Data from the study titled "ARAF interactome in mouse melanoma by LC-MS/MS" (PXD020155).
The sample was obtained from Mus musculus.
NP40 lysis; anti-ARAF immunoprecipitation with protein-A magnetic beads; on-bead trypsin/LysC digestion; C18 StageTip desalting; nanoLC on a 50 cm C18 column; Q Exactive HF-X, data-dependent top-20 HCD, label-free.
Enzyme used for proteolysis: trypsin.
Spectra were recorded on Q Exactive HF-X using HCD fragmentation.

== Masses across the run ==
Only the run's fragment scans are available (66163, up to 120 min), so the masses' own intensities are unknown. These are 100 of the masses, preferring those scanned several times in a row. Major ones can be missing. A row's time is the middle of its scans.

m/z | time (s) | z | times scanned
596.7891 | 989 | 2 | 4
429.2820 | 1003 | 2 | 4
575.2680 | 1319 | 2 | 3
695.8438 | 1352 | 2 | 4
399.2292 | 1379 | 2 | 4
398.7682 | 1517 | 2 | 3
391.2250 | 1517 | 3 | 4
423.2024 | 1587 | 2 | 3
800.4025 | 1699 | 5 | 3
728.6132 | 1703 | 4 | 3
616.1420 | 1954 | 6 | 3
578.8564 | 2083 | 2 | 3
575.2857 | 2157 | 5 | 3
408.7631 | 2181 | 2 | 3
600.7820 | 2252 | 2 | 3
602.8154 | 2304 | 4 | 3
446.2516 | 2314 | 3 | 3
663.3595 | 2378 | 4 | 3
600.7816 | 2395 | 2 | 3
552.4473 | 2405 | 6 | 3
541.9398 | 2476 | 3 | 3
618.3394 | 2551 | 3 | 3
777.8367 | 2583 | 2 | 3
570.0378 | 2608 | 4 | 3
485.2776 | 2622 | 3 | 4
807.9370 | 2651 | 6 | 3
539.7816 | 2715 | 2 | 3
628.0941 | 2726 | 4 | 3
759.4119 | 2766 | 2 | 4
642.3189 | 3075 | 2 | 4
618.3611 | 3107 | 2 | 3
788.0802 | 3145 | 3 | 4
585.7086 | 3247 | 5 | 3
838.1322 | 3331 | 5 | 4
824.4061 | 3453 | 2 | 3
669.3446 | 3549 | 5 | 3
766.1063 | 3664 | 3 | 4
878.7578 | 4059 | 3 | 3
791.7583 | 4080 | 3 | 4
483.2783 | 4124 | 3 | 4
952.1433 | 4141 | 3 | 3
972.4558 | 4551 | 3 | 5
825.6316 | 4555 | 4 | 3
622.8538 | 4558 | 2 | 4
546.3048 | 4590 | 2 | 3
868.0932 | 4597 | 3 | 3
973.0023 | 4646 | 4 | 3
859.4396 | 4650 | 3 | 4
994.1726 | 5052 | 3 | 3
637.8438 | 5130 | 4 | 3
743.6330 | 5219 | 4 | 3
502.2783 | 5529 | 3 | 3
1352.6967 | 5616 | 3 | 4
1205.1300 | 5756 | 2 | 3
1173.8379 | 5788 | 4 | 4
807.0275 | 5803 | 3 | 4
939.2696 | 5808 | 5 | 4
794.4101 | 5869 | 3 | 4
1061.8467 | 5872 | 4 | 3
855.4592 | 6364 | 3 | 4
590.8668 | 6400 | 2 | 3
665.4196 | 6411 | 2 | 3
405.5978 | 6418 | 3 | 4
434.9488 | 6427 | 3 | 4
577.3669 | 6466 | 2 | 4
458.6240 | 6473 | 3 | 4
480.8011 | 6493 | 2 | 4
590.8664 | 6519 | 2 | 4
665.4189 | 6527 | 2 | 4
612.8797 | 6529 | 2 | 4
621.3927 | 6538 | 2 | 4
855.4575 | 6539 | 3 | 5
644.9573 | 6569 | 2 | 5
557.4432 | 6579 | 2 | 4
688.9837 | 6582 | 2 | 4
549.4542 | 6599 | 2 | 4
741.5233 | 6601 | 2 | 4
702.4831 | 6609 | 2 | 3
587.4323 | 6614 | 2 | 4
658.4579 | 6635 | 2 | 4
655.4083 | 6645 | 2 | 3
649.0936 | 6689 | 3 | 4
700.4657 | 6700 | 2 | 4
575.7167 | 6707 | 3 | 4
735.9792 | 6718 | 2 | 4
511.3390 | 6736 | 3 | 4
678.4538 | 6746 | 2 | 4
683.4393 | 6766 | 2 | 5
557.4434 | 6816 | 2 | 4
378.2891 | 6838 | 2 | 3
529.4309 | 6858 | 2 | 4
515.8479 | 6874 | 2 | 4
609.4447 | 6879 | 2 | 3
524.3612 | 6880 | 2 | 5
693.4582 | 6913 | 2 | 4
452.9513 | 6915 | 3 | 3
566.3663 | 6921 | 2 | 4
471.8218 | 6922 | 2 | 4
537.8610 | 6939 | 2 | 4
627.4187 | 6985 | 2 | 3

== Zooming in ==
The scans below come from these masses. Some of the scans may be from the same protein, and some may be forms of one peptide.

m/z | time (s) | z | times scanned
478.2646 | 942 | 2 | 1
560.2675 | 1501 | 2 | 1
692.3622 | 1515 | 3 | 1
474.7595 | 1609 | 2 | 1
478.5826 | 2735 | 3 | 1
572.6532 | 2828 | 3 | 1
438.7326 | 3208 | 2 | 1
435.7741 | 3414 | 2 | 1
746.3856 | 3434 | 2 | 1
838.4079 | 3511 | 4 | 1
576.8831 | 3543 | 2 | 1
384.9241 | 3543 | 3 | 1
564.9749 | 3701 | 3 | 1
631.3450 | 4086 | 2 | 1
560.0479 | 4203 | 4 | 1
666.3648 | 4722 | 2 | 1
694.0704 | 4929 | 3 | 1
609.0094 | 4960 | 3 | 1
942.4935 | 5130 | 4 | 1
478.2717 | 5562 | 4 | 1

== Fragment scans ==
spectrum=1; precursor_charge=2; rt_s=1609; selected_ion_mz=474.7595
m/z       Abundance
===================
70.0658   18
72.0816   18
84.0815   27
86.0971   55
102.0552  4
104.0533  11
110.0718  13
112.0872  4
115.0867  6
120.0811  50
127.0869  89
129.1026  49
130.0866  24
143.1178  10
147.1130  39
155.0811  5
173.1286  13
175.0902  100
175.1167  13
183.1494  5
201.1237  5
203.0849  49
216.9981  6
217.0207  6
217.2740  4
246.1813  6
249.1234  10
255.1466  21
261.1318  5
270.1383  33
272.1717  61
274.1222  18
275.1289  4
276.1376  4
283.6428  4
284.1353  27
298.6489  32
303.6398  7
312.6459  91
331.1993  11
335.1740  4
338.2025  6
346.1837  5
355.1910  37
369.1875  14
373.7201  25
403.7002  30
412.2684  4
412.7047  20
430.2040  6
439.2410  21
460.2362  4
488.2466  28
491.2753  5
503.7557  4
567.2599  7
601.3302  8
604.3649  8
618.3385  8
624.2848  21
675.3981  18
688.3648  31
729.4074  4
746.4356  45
Ions assigned: 84.0815 is imm(K-NH3) | 86.0971 is imm(L/I) | 104.0533 is imm(M) | 112.0872 is imm(R-NH3) | 129.1026 is y1-H2O+ | 130.0866 is y1-NH3+ | 147.1130 is y1+ | 175.0902 is a2+ | 203.0849 is b2+ | 274.1222 is b3+ | 335.1740 is y3+ | 338.2025 is y6++ | 373.7201 is y7++ | 412.2684 is internal-AALR | 439.2410 is y8++ | 491.2753 is y4+ | 604.3649 is y5+ | 675.3981 is y6+ | 729.4074 is y7-NH3+ | 746.4356 is y7+
Best candidate: AMAALRGMK, confident, 99%
Another precursor seems to contribute: SARDHGISLSEPR, 3+, precursor 475.58. Ions: 272.1717 is y2+ | 430.2040 is b4+ | 488.2466 is y4+ | 567.2599 is b5+ | 601.3302 is y5+ | 624.2848 is b6+ | 688.3648 is y6+

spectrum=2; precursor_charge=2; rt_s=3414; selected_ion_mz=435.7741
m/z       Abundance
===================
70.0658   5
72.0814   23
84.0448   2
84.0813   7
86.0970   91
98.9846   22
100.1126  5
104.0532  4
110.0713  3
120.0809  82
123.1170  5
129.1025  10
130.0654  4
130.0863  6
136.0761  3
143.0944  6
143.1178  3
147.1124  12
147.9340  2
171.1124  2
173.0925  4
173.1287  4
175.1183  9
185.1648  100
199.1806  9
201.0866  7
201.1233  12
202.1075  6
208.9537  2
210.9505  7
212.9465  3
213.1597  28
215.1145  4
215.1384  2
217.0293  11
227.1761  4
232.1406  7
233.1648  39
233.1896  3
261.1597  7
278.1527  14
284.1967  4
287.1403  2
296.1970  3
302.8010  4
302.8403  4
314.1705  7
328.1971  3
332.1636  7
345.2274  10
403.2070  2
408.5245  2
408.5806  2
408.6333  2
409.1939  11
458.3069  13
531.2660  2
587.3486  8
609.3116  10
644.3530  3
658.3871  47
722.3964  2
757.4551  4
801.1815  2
Ions assigned: 72.0814 is imm(V) | 84.0448 is imm(E-H2O) | 86.0970 is imm(L/I) | 143.1178 is internal-VA-CO | 171.1124 is internal-VA | 173.0925 is internal-AE-CO | 175.1183 is y1+ | 185.1648 is a2+ | 199.1806 is internal-LL-CO | 201.0866 is internal-AE | 213.1597 is b2+ | 215.1145 is y2-NH3+ | 227.1761 is internal-LL | 232.1406 is y2+ | 284.1967 is b3+ | 314.1705 is internal-AEL | 328.1971 is y3-NH3+ | 345.2274 is y3+ | 458.3069 is y4+ | 587.3486 is y5+ | 658.3871 is y6+ | 757.4551 is y7+
Best candidate: LVAELLGR, confident, 99%

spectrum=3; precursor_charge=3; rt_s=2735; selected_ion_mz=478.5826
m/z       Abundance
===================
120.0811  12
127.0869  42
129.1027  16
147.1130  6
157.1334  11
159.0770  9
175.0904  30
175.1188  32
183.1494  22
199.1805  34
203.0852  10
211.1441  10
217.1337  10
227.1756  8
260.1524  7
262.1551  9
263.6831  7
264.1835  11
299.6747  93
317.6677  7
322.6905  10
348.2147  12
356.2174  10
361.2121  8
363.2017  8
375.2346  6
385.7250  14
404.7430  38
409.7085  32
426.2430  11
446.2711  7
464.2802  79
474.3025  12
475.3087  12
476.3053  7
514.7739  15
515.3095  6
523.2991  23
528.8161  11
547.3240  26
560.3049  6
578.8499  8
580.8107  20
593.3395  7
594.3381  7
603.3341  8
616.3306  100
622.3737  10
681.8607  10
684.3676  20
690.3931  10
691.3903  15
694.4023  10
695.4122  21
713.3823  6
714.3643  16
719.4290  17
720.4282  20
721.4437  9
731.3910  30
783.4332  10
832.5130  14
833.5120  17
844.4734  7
Ions assigned: 120.0811 is imm(F) | 175.0904 is a2+ | 175.1188 is y1+ | 203.0852 is b2+ | 446.2711 is y4+ | 580.8107 is y11++ | 593.3395 is y5+ | 616.3306 is y12++ | 690.3931 is y6+
Best candidate: AMAGARDAPFSALR, confident, 99%
Another precursor seems to contribute: LPPPAAPPPAPPPGR, 3+, precursor 477.94. Ions: 211.1441 is b2+ | 426.2430 is y4+ | 523.2991 is y5+ | 547.3240 is b6+ | 594.3381 is y6+ | 691.3903 is y7+

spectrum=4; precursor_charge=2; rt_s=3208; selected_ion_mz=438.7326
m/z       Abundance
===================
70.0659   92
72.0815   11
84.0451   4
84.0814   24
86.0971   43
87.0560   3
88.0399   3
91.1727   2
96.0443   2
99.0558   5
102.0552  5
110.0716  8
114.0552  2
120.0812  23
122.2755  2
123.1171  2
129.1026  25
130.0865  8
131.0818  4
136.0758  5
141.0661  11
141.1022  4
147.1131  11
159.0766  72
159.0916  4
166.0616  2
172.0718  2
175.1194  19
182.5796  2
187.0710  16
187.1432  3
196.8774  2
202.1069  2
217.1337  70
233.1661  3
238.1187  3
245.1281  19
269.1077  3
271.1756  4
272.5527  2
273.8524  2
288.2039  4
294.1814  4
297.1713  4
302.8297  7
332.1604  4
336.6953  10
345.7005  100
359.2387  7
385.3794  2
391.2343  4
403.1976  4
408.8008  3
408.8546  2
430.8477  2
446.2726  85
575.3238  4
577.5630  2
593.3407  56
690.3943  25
Against scan 3, the neutral mass is about 557.28 Da lighter. Shared peaks include that scan's y1+, y4+, y5+ and y6+.
Ions assigned: 70.0659 is imm(P) | 86.0971 is imm(L/I) | 88.0399 is a1+ | 120.0812 is imm(F) | 159.0766 is a2+ | 175.1194 is y1+ | 187.0710 is b2+ | 217.1337 is internal-PF-CO | 245.1281 is internal-PF | 271.1756 is y2-NH3+ | 288.2039 is y2+ | 297.1713 is y5++ | 332.1604 is internal-PFS | 336.6953 is y6-H2O++ | 345.7005 is y6++ | 359.2387 is y3+ | 403.1976 is internal-APFS | 446.2726 is y4+ | 575.3238 is y5-H2O+ | 593.3407 is y5+ | 690.3943 is y6+
Best candidate: DAPFSALR, confident, 99%

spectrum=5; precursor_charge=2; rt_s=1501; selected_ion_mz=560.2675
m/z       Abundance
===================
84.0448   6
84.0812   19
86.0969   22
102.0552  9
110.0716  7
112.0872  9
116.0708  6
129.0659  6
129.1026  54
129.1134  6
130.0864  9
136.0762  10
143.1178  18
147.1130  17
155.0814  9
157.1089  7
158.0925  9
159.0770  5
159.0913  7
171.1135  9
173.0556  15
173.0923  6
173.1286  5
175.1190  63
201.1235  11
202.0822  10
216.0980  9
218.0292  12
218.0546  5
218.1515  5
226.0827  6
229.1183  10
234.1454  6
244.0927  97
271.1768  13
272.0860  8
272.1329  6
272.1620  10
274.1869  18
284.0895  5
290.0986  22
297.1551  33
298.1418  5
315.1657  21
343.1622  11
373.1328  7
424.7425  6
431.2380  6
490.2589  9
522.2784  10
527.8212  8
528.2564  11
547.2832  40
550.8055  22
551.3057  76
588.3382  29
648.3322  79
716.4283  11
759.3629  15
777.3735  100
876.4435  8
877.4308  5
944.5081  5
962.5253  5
Ions assigned: 84.0448 is imm(E-H2O) | 102.0552 is imm(E) | 112.0872 is imm(R-NH3) | 129.1134 is imm(R) | 143.1178 is internal-AV-CO | 157.1089 is y1-H2O+ | 158.0925 is y1-NH3+ | 159.0770 is internal-TG | 171.1135 is internal-AV | 173.0556 is b2+ | 175.1190 is y1+ | 201.1235 is internal-VE-CO | 216.0980 is a3+ | 226.0827 is b3-H2O+ | 229.1183 is internal-VE | 244.0927 is b3+ | 274.1869 is y2+ | 315.1657 is a4+ | 343.1622 is b4+ | 490.2589 is y4+ | 547.2832 is y5+ | 648.3322 is y6+ | 759.3629 is y7-H2O+ | 777.3735 is y7+ | 876.4435 is y8+
Best candidate: GDAVETGSEVR, confident, 99%

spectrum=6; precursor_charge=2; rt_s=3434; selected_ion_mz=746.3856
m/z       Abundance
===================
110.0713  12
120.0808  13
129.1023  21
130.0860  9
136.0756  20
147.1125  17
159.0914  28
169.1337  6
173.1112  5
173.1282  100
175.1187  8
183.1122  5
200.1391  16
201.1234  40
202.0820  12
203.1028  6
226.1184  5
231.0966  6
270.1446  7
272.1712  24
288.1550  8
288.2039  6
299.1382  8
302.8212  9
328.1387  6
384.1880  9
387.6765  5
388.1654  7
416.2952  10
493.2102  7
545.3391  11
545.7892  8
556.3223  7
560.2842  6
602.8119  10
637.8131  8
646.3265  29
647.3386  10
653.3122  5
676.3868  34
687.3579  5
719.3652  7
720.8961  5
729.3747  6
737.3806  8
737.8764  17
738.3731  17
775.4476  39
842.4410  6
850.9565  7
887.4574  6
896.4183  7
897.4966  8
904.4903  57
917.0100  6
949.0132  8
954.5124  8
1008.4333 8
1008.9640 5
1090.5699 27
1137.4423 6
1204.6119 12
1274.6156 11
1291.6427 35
Ions assigned: 129.1023 is y1-H2O+ | 130.0860 is y1-NH3+ | 147.1125 is y1+ | 159.0914 is imm(W) | 173.1282 is a2+ | 183.1122 is b2-H2O+ | 201.1234 is b2+ | 202.0820 is internal-SN | 270.1446 is b3-H2O+ | 288.1550 is b3+ | 384.1880 is b4-H2O+ | 416.2952 is y3+ | 545.3391 is y4+ | 545.7892 is y8++ | 602.8119 is y9++ | 637.8131 is y10-NH3++ | 646.3265 is y10++ | 676.3868 is y5+ | 737.3806 is precursor-H2O++ | 737.8764 is precursor-NH3++ | 738.3731 is precursor-NH3++ M+1 | 775.4476 is y6+ | 887.4574 is y7-NH3+ | 904.4903 is y7+ | 1090.5699 is y8+ | 1204.6119 is y9+ | 1274.6156 is y10-NH3+ | 1291.6427 is y10+
Best candidate: SISNWEVMERLK, confident, 99%

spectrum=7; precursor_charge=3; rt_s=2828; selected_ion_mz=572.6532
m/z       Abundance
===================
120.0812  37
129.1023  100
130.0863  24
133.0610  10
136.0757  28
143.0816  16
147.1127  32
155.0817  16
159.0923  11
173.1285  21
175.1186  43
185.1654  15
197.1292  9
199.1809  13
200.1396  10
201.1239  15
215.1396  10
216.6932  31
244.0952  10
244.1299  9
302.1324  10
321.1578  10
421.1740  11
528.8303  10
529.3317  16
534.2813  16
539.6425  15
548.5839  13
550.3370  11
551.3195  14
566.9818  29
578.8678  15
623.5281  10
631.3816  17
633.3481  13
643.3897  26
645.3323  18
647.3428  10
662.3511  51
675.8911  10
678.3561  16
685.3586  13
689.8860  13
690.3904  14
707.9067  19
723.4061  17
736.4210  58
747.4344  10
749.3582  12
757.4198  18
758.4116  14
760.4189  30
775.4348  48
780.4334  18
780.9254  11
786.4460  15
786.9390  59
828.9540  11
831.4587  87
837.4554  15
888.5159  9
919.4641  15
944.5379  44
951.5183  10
Ions assigned: 136.0757 is imm(Y) | 159.0923 is imm(W) | 175.1186 is y1+ | 321.1578 is y2-NH3+ | 550.3370 is y4+ | 566.9818 is precursor-NH3+++ | 633.3481 is b10++ | 689.8860 is b11++ | 690.3904 is b11++ M+1 | 723.4061 is y11++ | 747.4344 is b6-H2O+ | 780.4334 is y12++ | 837.4554 is y6+ | 951.5183 is y7+
Best candidate: RNPRQINWTVLYR, confident, 99%

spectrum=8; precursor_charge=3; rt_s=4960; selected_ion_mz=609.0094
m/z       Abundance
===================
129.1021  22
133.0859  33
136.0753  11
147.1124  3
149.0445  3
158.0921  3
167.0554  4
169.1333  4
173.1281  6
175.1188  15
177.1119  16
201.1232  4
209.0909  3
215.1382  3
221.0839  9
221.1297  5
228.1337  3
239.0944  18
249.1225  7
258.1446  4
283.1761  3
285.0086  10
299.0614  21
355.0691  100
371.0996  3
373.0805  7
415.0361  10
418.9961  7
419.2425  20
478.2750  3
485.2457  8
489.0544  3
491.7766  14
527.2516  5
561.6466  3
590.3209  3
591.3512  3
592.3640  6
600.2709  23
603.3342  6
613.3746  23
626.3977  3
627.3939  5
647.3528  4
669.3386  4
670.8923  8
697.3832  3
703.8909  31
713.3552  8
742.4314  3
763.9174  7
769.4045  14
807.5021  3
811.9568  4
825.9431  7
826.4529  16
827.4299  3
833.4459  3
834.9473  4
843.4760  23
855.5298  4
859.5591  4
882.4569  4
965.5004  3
Ions assigned: 158.0921 is y1-NH3+ | 175.1188 is y1+ | 419.2425 is y3+ | 485.2457 is b5+ | 491.7766 is b9++ | 561.6466 is y14+++ | 600.2709 is b6+ | 603.3342 is precursor-NH3+++ | 613.3746 is y10++ | 647.3528 is y5+ | 670.8923 is y11++ | 703.8909 is b13++ | 713.3552 is b7+ | 763.9174 is y13++ | 769.4045 is b14++ | 825.9431 is b15++ | 833.4459 is y14-NH3++ | 843.4760 is y7+ | 965.5004 is b9-NH3+
Best candidate: AARADDLLRPVLDMLR, confident, 99%

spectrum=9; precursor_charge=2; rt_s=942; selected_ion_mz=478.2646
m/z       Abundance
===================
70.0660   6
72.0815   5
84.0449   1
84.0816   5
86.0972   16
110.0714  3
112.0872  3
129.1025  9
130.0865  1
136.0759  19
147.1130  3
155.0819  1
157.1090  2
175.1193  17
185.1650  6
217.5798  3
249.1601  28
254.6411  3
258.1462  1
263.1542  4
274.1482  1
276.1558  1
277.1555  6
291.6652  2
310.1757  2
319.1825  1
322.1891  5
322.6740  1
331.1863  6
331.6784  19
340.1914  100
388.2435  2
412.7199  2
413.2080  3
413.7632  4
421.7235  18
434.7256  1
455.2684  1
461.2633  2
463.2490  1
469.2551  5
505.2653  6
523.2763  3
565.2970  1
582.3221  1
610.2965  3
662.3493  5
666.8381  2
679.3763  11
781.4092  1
Ions assigned: 70.0660 is imm(P) | 86.0972 is imm(L/I) | 110.0714 is imm(H) | 112.0872 is imm(R-NH3) | 136.0759 is imm(Y) | 155.0819 is internal-PG | 157.1090 is y1-H2O+ | 175.1193 is y1+ | 249.1601 is a2+ | 254.6411 is y4-NH3++ | 263.1542 is y4++ | 277.1555 is b2+ | 291.6652 is y5++ | 331.6784 is y6-NH3++ | 340.1914 is y6++ | 388.2435 is y3+ | 413.2080 is y7-NH3++ | 421.7235 is y7++ | 469.2551 is precursor-H2O++ | 505.2653 is internal-PGHGR | 565.2970 is y5-NH3+ | 582.3221 is y5+ | 662.3493 is y6-NH3+ | 679.3763 is y6+ | 781.4092 is b7+
Best candidate: IYPGHGRR, confident, 99%

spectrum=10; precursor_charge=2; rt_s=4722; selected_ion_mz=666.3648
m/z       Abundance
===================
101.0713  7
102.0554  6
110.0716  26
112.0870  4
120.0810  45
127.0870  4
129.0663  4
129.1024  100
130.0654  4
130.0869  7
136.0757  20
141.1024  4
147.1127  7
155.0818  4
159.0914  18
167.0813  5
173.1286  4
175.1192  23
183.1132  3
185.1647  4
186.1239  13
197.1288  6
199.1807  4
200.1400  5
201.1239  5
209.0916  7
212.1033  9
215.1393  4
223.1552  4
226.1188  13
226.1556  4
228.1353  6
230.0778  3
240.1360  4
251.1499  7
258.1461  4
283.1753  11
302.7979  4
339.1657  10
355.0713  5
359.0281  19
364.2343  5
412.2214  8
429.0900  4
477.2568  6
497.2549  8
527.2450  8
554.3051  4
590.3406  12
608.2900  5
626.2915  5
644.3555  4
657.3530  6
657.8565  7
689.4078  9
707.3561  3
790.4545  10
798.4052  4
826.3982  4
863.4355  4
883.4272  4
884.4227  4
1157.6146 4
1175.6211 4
Ions assigned: 101.0713 is imm(Q) | 112.0870 is imm(R-NH3) | 136.0757 is imm(Y) | 159.0914 is imm(W) | 175.1192 is y1+ | 197.1288 is a2+ | 339.1657 is b3+ | 477.2568 is y3-NH3+ | 554.3051 is y8++ | 590.3406 is y4-NH3+ | 626.2915 is b5+ | 657.3530 is precursor-H2O++ | 657.8565 is precursor-NH3++ | 689.4078 is y5-NH3+ | 707.3561 is b6-H2O+ | 790.4545 is y6-NH3+ | 1157.6146 is b9+
Best candidate: [Gln->pyro-Glu]-QINWTVLYRR, probable, 90%

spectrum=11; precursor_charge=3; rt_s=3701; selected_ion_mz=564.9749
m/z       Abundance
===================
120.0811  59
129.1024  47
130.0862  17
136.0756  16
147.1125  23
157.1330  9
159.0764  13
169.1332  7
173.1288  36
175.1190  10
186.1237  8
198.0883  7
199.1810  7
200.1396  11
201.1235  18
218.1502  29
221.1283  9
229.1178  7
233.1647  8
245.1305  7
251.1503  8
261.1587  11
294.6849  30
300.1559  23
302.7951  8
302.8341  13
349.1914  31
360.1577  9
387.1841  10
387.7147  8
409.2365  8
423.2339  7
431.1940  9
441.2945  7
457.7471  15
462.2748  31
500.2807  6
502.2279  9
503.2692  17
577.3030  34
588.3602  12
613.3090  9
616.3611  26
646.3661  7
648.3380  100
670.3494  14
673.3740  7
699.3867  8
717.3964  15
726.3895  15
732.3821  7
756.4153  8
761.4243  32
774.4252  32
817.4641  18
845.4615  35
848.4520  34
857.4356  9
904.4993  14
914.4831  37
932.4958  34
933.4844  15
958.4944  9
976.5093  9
Ions assigned: 120.0811 is imm(F) | 129.1024 is y1-H2O+ | 130.0862 is y1-NH3+ | 147.1125 is y1+ | 159.0764 is internal-TG | 200.1396 is y2-H2O+ | 201.1235 is y2-NH3+ | 218.1502 is y2+ | 229.1178 is internal-DI | 245.1305 is internal-IM | 300.1559 is internal-LAD | 349.1914 is y3+ | 360.1577 is internal-DIM | 387.1841 is internal-SLAD | 387.7147 is b7++ | 423.2339 is b8++ | 431.1940 is internal-ADIM | 457.7471 is b9-H2O++ | 462.2748 is y4+ | 503.2692 is b4+ | 577.3030 is y5+ | 588.3602 is a5+ | 616.3611 is b5+ | 648.3380 is y6+ | 699.3867 is b6-H2O+ | 717.3964 is b6+ | 756.4153 is b7-H2O+ | 761.4243 is y7+ | 774.4252 is b7+ | 817.4641 is a8+ | 845.4615 is b8+ | 848.4520 is y8+ | 904.4993 is a9+ | 914.4831 is b9-H2O+ | 932.4958 is b9+ | 958.4944 is y10-H2O+ | 976.5093 is y10+
Best candidate: FQRAITGASLADIMAK, confident, 99%

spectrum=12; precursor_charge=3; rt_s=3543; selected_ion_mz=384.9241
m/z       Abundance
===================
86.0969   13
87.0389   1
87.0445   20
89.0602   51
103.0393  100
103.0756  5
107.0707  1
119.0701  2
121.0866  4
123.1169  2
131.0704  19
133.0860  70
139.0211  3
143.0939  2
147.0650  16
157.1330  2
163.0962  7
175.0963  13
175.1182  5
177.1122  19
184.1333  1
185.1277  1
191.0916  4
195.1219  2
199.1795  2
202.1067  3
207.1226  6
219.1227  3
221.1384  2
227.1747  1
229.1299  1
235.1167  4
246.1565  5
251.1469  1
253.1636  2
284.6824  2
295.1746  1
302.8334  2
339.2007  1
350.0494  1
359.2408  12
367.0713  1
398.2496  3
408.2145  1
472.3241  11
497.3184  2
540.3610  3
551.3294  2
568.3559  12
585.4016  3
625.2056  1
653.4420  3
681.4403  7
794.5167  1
Ions assigned: 86.0969 is imm(L/I) | 175.1182 is y1+ | 229.1299 is y2-NH3+ | 246.1565 is y2+ | 284.6824 is b5++ | 359.2408 is y3+ | 398.2496 is b3+ | 472.3241 is y4+ | 497.3184 is b4+ | 540.3610 is a5+ | 551.3294 is b5-NH3+ | 568.3559 is b5+ | 585.4016 is y5+ | 653.4420 is a6+ | 681.4403 is b6+ | 794.5167 is b7+
Best candidate: QRLVALLLAR, confident, 99%

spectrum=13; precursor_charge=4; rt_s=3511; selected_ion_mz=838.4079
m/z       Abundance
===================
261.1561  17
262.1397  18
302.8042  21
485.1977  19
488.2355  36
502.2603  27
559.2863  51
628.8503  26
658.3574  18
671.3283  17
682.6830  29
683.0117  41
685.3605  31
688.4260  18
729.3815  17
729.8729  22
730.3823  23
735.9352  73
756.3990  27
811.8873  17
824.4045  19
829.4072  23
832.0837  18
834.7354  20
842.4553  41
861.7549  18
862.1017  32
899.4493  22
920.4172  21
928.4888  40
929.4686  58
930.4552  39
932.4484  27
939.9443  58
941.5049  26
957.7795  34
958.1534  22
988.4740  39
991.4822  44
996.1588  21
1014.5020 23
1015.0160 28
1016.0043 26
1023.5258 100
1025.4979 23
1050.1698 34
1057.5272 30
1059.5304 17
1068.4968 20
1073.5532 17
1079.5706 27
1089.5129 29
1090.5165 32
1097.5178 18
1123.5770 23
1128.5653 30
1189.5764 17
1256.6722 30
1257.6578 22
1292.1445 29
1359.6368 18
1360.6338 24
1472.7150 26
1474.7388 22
Ions assigned: 261.1561 is y3+ | 502.2603 is y6+ | 559.2863 is y7+ | 658.3574 is y8+ | 671.3283 is b15-H2O++ | 685.3605 is b7+ | 729.3815 is y9+ | 756.3990 is b8+ | 928.4888 is b10+ | 939.9443 is y22++ | 988.4740 is y12+ | 1016.0043 is y24-H2O++ | 1057.5272 is b11+ | 1068.4968 is y25++ | 1089.5129 is y13+ | 1090.5165 is y13+ M+1 | 1359.6368 is b15+ | 1360.6338 is b15+ M+1 | 1472.7150 is b16+
Best candidate: GRVTAAEATAETGSGLPGAGSDLAVTGSDAVGPGSGGK, carrying a sodium ion in place of a proton (+21.982 Da) at an undetermined site, possible, 40%

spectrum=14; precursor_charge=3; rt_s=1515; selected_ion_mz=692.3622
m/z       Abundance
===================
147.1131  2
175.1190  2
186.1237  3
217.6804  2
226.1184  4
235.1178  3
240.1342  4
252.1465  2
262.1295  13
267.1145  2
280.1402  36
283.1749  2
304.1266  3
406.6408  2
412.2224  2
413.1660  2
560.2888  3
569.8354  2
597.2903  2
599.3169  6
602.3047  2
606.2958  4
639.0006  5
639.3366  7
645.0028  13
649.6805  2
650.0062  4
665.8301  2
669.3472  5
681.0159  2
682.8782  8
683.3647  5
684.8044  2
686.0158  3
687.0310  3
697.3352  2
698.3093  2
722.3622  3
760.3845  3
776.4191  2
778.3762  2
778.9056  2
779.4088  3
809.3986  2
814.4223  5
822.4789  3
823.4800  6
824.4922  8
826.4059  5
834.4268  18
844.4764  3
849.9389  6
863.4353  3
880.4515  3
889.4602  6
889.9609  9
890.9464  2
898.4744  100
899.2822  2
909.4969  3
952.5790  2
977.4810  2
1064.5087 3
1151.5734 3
Ions assigned: 147.1131 is y1+ | 186.1237 is y2-H2O+ | 235.1178 is internal-HP | 240.1342 is internal-PAA | 252.1465 is a3+ | 262.1295 is b3-H2O+ | 280.1402 is b3+ | 599.3169 is y19+++ | 645.0028 is y20+++ | 722.3622 is y15++ | 760.3845 is y7+ | 778.9056 is y16++ | 779.4088 is y16++ M+1 | 814.4223 is y17++ | 849.9389 is y18++ | 889.4602 is y19-H2O++ | 889.9609 is y19-NH3++ | 898.4744 is y19++
Best candidate: AAHPAAIVAAGGGDRDREVGGK, probable, 90%

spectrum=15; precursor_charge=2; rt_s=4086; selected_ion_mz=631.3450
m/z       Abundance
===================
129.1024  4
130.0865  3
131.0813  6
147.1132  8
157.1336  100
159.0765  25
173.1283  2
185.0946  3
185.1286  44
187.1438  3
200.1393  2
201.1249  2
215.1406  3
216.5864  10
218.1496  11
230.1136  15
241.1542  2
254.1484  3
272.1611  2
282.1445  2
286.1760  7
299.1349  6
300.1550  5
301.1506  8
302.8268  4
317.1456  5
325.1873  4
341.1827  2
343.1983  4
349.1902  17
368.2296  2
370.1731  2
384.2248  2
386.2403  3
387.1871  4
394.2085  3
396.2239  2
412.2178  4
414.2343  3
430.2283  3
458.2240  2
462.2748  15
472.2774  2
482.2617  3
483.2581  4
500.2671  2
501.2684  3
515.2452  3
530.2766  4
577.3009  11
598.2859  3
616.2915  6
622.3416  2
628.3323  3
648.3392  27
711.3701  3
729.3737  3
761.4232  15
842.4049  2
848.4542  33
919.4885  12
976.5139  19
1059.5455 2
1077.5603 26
Compared with scan 11, the neutral mass is about 431.23 Da lighter. Recurring here: that scan's y2+, y3+, y4+, y5+, y6+, y7+, y8+ and y10+. Shifted by that mass: that scan's b5+ to 185.1286 (b2+ here), b6+ to 286.1760 (b3+ here), b7+ to 343.1983 (b4+ here), b8+ to 414.2343 (b5+ here), b9+ to 501.2684 (b6+ here).
Ions assigned: 129.1024 is y1-H2O+ | 130.0865 is y1-NH3+ | 131.0813 is internal-TG-CO | 147.1132 is y1+ | 157.1336 is a2+ | 159.0765 is internal-TG | 185.1286 is b2+ | 187.1438 is internal-IT-CO | 200.1393 is y2-H2O+ | 201.1249 is y2-NH3+ | 215.1406 is internal-IT | 218.1496 is y2+ | 230.1136 is internal-TGA | 254.1484 is internal-ITG-H2O | 272.1611 is internal-ITG | 286.1760 is b3+ | 300.1550 is internal-LAD | 317.1456 is internal-TGAS | 325.1873 is b4-H2O+ | 343.1983 is b4+ | 349.1902 is y3+ | 386.2403 is a5+ | 387.1871 is internal-SLAD | 396.2239 is b5-H2O+ | 414.2343 is b5+ | 462.2748 is y4+ | 483.2581 is b6-H2O+ | 501.2684 is b6+ | 530.2766 is y11-H2O++ | 577.3009 is y5+ | 622.3416 is precursor-H2O++ | 648.3392 is y6+ | 761.4232 is y7+ | 848.4542 is y8+ | 919.4885 is y9+ | 976.5139 is y10+ | 1059.5455 is y11-H2O+ | 1077.5603 is y11+
Best candidate: AITGASLADIMAK, confident, 99%

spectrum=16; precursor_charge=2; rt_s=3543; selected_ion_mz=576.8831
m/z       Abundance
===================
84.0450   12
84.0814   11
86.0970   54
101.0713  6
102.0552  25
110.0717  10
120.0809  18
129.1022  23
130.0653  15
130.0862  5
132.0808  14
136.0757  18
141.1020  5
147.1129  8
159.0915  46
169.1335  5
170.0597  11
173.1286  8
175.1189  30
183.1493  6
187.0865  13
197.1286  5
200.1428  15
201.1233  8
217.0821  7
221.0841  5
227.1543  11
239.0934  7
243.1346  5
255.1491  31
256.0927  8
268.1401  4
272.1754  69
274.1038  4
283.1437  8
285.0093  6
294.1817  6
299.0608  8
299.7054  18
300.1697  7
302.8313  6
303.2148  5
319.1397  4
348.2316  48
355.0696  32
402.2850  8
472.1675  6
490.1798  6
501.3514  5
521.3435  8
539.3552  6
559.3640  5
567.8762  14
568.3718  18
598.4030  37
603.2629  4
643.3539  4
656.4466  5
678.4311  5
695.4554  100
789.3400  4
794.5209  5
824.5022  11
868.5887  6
Ions assigned: 84.0450 is imm(Q-NH3) | 86.0970 is imm(L/I) | 101.0713 is a1+ | 175.1189 is y1+ | 268.1401 is b2-NH3+ | 567.8762 is precursor-H2O++ | 568.3718 is precursor-NH3++ | 656.4466 is y6+ | 794.5209 is b7+ | 868.5887 is y8+
Best candidate: QRLVALLLAR, probable, 90%
Another precursor seems to contribute: WIGSETDLEPPVVKR, 3+, precursor 575.98. Ions: 300.1697 is b2+ | 303.2148 is y2+ | 402.2850 is y3+ | 501.3514 is y4+ | 598.4030 is y5+ | 695.4554 is y6+ | 789.3400 is b7+ | 824.5022 is y7+

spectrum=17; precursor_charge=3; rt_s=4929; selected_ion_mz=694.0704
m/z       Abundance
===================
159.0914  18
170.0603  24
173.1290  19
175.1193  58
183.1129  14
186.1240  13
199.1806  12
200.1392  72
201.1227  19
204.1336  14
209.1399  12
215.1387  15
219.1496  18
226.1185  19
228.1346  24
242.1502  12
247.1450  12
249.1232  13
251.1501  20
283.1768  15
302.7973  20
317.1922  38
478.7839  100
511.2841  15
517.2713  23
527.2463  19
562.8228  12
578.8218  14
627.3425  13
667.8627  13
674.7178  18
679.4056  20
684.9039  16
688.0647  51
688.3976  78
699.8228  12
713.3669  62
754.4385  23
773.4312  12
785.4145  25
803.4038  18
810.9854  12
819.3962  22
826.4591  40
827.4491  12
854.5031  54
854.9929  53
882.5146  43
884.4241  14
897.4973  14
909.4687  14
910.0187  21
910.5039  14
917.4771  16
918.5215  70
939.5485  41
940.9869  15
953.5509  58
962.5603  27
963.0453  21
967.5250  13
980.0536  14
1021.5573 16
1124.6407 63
Ions assigned: 173.1290 is internal-SL-CO | 175.1193 is y1+ | 183.1129 is internal-SL-H2O | 200.1392 is a2+ | 201.1227 is internal-SL | 228.1346 is b2+ | 242.1502 is internal-LQ | 317.1922 is y3+ | 478.7839 is y9++ | 517.2713 is y5+ | 562.8228 is b10++ | 578.8218 is y11++ | 684.9039 is y13++ | 688.0647 is precursor-H2O+++ | 688.3976 is precursor-NH3+++ | 713.3669 is y7-NH3+ | 754.4385 is y14-NH3++ | 810.9854 is y15-NH3++ | 826.4591 is y8-NH3+ | 854.5031 is y16-NH3++ | 882.5146 is b16++ | 918.5215 is y17-NH3++ | 939.5485 is y9-NH3+ | 953.5509 is b18++ | 1124.6407 is b10+
Best candidate: NLQSLRLVAELLGRAEAAR, probable, 90%

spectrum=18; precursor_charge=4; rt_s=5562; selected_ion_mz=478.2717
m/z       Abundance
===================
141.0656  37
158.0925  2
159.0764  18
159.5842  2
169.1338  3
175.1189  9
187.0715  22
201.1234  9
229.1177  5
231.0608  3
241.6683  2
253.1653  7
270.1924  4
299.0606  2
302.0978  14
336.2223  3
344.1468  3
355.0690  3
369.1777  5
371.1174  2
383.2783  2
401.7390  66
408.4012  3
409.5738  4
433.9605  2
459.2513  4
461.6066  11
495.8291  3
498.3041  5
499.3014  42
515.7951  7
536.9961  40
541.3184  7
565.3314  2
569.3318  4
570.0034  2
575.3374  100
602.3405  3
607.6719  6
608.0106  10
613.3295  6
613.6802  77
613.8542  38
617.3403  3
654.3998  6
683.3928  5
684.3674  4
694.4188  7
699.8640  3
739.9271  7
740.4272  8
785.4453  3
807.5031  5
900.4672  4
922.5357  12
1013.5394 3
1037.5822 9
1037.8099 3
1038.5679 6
Ions assigned: 158.0925 is y1-NH3+ | 159.0764 is a2+ | 175.1189 is y1+ | 187.0715 is b2+ | 201.1234 is internal-DL-CO | 229.1177 is internal-DL | 231.0608 is internal-DD | 270.1924 is internal-LR | 302.0978 is b3+ | 336.2223 is y6++ | 344.1468 is internal-DDL | 383.2783 is internal-LLR | 401.7390 is y7++ | 409.5738 is y11+++ | 459.2513 is y8++ | 461.6066 is y12+++ | 498.3041 is internal-DLLR | 499.3014 is y13+++ | 515.7951 is y9++ | 536.9961 is y14+++ | 541.3184 is y5-NH3+ | 565.3314 is y10++ | 575.3374 is y15+++ | 613.6802 is y16+++ | 613.8542 is y11++ | 654.3998 is y6-NH3+ | 683.3928 is y12-NH3++ | 684.3674 is b6+ | 785.4453 is y7-NH3+ | 900.4672 is y8-NH3+
Best candidate: ADDLLRPVLDMLRGVAR, confident, 99%

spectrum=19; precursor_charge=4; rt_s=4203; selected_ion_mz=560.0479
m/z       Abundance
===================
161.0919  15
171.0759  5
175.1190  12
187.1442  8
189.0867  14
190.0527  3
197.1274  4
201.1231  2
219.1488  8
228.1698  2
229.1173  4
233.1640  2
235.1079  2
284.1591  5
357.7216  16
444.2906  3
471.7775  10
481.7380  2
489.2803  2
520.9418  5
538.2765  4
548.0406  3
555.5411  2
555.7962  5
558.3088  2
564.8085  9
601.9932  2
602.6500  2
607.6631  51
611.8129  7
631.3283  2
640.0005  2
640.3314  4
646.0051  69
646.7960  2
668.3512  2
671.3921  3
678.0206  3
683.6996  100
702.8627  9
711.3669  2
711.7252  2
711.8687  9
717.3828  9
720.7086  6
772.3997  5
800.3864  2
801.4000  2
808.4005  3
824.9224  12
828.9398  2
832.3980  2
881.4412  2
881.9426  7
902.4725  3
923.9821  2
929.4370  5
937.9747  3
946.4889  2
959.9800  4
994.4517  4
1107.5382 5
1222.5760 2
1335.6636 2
Ions assigned: 161.0919 is a2+ | 171.0759 is b2-H2O+ | 175.1190 is y1+ | 189.0867 is b2+ | 201.1231 is internal-LD-CO | 229.1173 is internal-LD | 284.1591 is b3-H2O+ | 357.7216 is y6++ | 444.2906 is y4+ | 471.7775 is y8++ | 520.9418 is y13+++ | 555.5411 is precursor-H2O++++ | 555.7962 is precursor-H2O++++ M+1 | 564.8085 is y10++ | 607.6631 is y15+++ | 646.0051 is y16+++ | 683.6996 is y17+++ | 702.8627 is y12++ | 717.3828 is y18+++ | 772.3997 is y13-NH3++ | 828.9398 is y14-NH3++ | 902.4725 is y15-NH3++
Best candidate: STLDFIRFEGEVENRGLVR, confident, 99%

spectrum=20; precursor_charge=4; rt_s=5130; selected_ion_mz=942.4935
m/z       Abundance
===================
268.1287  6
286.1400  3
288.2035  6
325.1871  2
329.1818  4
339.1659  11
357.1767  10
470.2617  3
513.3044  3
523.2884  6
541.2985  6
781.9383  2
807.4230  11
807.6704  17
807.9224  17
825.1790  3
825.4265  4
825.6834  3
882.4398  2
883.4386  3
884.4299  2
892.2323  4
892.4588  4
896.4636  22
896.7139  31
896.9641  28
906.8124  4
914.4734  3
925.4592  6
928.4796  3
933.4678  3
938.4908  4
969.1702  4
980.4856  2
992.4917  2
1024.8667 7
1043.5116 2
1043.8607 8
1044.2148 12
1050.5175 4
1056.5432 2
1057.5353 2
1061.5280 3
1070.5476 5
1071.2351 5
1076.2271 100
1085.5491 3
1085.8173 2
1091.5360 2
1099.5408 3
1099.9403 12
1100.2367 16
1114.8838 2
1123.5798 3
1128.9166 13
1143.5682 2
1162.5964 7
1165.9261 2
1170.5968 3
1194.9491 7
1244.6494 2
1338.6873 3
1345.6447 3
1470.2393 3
Ions assigned: 268.1287 is internal-PTS-H2O | 286.1400 is internal-PTS | 288.2035 is y2+ | 329.1818 is internal-ASVA | 357.1767 is internal-APTS | 470.2617 is b5+ | 513.3044 is a6+ | 523.2884 is b6-H2O+ | 541.2985 is b6+ | 781.9383 is y14++ | 896.4636 is y8+ | 906.8124 is y26+++ | 1024.8667 is y30+++ | 1076.2271 is y32+++ | 1128.9166 is y34+++ | 1162.5964 is y35+++ | 1194.9491 is y36+++ | 1244.6494 is b27++
Best candidate: LAPTSAPGPASVASSASGPERPSEAVLRQVFGAFGEIR, probable, 90%

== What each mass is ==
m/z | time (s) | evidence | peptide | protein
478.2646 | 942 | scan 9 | IYPGHGRR | Rpl24
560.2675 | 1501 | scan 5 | GDAVETGSEVR | Akap17a
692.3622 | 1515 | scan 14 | AAHPAAIVAAGGGDRDREVGGK | Akap17a
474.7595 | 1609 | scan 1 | AMAALRGMK | Akap17a
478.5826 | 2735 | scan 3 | AMAGARDAPFSALR | Akap17a
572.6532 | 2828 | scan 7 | RNPRQINWTVLYR | Rpl24
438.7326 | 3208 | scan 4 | DAPFSALR | Akap17a
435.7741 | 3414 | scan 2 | LVAELLGR | Akap17a
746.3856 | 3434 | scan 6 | SISNWEVMERLK | Akap17a
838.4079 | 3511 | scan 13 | GRVTAAEATAETGSGLPGAGSDLAVTGSDAVGPGSGGK + a sodium ion in place of a proton (+21.982 Da) (site open) (only a guess) | Akap17a, if the peptide is right
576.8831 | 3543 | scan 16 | QRLVALLLAR | Akap17a
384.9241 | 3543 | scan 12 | QRLVALLLAR | Akap17a
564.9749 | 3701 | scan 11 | FQRAITGASLADIMAK | Rpl24
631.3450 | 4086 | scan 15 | AITGASLADIMAK | Rpl24
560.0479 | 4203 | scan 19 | STLDFIRFEGEVENRGLVR | Akap17a
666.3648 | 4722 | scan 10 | [Gln->pyro-Glu]-QINWTVLYRR | Rpl24
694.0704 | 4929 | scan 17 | NLQSLRLVAELLGRAEAAR | Akap17a
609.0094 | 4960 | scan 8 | AARADDLLRPVLDMLR | Akap17a
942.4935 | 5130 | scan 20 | LAPTSAPGPASVASSASGPERPSEAVLRQVFGAFGEIR | Akap17a
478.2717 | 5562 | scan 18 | ADDLLRPVLDMLRGVAR | Akap17a

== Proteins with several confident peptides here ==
- Scans 1, 2, 3, 4, 5, 6, 8, 12, 14, 16, 17, 18, 19 and 20: 13 peptides of A-kinase anchoring protein 17A (Akap17a, A0AAA9WW07). These scans cover residues 45-70, 74-92, 204-241, 286-294, 425-443, 492-501, 523-542, 604-614 and 631-652 of its 717 residues. Scan 13 may belong here too.
- Scans 7, 9, 10, 11 and 15: 5 peptides of Large ribosomal subunit protein eL24 (Rpl24, Q8BP67). These scans cover residues 13-20, 44-57 and 78-93 of its 157 residues.